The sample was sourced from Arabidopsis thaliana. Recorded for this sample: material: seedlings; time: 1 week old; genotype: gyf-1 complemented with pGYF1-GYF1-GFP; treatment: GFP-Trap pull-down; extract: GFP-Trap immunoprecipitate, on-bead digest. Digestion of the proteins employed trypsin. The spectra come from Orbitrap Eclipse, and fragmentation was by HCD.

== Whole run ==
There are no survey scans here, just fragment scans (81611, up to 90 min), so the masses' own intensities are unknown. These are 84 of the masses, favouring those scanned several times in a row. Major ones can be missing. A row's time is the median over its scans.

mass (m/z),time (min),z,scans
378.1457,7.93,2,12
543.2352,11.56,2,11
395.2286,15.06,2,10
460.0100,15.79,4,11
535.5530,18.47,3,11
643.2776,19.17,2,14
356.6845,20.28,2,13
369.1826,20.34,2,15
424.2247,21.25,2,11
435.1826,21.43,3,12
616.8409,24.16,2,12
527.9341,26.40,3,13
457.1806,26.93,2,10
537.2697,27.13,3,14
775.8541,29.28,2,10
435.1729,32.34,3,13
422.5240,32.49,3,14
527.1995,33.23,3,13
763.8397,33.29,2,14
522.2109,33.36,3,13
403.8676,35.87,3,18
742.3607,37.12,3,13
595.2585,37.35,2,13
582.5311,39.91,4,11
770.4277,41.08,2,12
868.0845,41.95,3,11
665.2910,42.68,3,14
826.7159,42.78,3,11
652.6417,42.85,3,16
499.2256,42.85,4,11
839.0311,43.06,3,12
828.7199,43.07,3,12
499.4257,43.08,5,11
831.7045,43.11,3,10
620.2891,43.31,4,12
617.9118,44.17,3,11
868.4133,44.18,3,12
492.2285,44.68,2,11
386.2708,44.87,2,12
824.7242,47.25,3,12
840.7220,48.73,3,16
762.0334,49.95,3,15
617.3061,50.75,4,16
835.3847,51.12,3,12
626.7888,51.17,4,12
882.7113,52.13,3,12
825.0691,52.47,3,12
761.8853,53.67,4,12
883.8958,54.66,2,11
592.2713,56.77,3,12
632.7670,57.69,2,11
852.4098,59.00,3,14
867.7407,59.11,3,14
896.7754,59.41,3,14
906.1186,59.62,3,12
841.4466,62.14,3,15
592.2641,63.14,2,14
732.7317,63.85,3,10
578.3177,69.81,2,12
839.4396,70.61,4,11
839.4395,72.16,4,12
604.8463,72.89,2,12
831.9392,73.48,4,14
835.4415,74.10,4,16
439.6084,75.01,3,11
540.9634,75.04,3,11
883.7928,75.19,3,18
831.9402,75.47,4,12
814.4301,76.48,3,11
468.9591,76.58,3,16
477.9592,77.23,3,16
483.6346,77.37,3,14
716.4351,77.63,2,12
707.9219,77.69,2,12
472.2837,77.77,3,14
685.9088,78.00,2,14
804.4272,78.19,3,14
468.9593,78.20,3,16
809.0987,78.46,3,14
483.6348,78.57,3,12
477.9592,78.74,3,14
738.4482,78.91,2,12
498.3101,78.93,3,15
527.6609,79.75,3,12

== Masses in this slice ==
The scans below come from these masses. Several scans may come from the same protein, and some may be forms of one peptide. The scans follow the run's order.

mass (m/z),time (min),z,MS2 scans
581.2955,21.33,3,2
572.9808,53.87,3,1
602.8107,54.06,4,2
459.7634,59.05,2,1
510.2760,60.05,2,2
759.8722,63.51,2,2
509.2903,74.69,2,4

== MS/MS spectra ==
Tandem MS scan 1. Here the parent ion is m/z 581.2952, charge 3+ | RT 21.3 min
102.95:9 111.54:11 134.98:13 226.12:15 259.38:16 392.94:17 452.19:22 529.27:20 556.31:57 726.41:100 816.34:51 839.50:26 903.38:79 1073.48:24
Peak assignments:
726.41 → b8
903.38 → y9
556.31 → b6
816.34 → y8
839.50 → b9
1073.48 → y11
452.19 → y9++
529.27 → y5
Possible identities:
1. KAGAEVIGISGDDSASHK - 0.90

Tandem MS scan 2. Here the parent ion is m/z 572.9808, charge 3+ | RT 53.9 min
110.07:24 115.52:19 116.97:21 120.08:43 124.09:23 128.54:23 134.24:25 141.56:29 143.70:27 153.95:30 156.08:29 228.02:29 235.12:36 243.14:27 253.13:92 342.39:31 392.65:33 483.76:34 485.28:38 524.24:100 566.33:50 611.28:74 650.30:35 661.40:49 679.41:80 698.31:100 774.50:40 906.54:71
Peak assignments:
698.31 → y7
524.24 → y5
253.13 → y2
679.41 → b6
611.28 → y6
906.54 → b8
566.33 → b5
661.40 → b6-H2O
235.12 → y2-H2O
156.08 → y1
110.07 → immonium H
Possible identities:
1. IHTITILNLSSPSSPH - 0.99

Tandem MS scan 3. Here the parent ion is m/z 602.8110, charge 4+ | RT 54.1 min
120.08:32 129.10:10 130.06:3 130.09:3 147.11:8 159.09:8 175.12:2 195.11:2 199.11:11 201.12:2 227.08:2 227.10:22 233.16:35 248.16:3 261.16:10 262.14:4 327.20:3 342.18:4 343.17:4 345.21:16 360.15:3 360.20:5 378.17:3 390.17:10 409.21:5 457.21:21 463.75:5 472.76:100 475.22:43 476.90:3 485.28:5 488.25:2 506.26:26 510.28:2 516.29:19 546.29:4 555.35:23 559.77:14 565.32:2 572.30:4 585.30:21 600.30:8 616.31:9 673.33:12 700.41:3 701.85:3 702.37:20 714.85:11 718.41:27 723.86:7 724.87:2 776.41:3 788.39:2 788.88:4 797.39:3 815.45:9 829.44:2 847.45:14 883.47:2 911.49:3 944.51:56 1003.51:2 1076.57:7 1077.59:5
Peak assignments:
120.08 → immonium F
516.29 → y5
559.77 → b10++
673.33 → b12++
714.85 → b13-H2O++
616.31 → b11++
815.45 → y7
159.09 → immonium W
723.86 → b13++
360.20 → y3
788.88 → b14-NH3++
343.17 → y3-NH3
797.39 → b14++
175.12 → y1
1003.51 → b9
788.39 → b14-H2O++
565.32 → b5
Possible identities:
1. RLTGHHETADINTFLWGVANR - 0.99

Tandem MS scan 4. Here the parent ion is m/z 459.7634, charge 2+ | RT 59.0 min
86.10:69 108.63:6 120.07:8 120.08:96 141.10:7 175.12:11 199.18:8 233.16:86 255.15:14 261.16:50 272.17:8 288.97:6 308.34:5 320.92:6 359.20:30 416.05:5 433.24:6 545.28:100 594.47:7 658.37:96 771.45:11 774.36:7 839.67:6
Peak assignments:
545.28 → y4
120.08 → immonium F
658.37 → y5
233.16 → a2
86.10 → immonium L/I
261.16 → b2
359.20 → y3
255.15 → y2-NH3
175.12 → y1
771.45 → y6
272.17 → y2
Possible identities:
1. FLIWSPR - 0.99

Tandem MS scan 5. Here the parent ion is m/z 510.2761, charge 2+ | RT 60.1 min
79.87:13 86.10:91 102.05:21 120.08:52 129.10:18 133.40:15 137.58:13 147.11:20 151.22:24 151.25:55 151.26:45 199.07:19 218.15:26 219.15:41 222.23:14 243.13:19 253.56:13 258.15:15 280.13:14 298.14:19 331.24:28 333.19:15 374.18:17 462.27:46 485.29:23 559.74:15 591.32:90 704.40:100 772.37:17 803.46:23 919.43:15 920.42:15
Peak assignments:
704.40 → y6
86.10 → immonium L/I
591.32 → y5
462.27 → y4
331.24 → y3
218.15 → y2
803.46 → y7
102.05 → a1
147.11 → y1
243.13 → LE internal
298.14 → b3-H2O
199.07 → b2-H2O
129.10 → y1-H2O
374.18 → LEM internal
Possible identities:
1. ESVLEMLAK - 0.99

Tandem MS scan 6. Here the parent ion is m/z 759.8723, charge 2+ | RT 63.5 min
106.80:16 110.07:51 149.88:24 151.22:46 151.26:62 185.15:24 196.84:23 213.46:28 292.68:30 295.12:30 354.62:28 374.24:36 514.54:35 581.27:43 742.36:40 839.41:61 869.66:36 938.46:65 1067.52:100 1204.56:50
Peak assignments:
1067.52 → y9
938.46 → y8
839.41 → y7
110.07 → immonium H
1204.56 → y10
581.27 → b6
Possible identities:
1. GGSLHEVFSELMGR - 0.90

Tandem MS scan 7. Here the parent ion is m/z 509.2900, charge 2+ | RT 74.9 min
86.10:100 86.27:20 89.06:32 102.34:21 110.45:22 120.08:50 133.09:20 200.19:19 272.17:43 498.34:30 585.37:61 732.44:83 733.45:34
Peak assignments:
86.10 → immonium L/I
732.44 → y6
585.37 → y5
120.08 → immonium F
272.17 → y2
498.34 → y4
Possible identities:
1. DGLFSLLPR - 0.99

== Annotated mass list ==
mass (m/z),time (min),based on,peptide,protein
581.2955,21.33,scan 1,KAGAEVIGISGDDSASHK,PRXQ
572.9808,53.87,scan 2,IHTITILNLSSPSSPH,UGT71C4
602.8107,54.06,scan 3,RLTGHHETADINTFLWGVANR,GLN1-2 (or a close relative)
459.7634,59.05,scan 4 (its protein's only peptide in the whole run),FLIWSPR,HCS1 (rests on one peptide)
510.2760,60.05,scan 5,ESVLEMLAK,CPFTSY
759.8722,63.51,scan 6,GGSLHEVFSELMGR,E1 ALPHA
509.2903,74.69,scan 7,DGLFSLLPR,Uncharacterized protein (A0A654GDX4)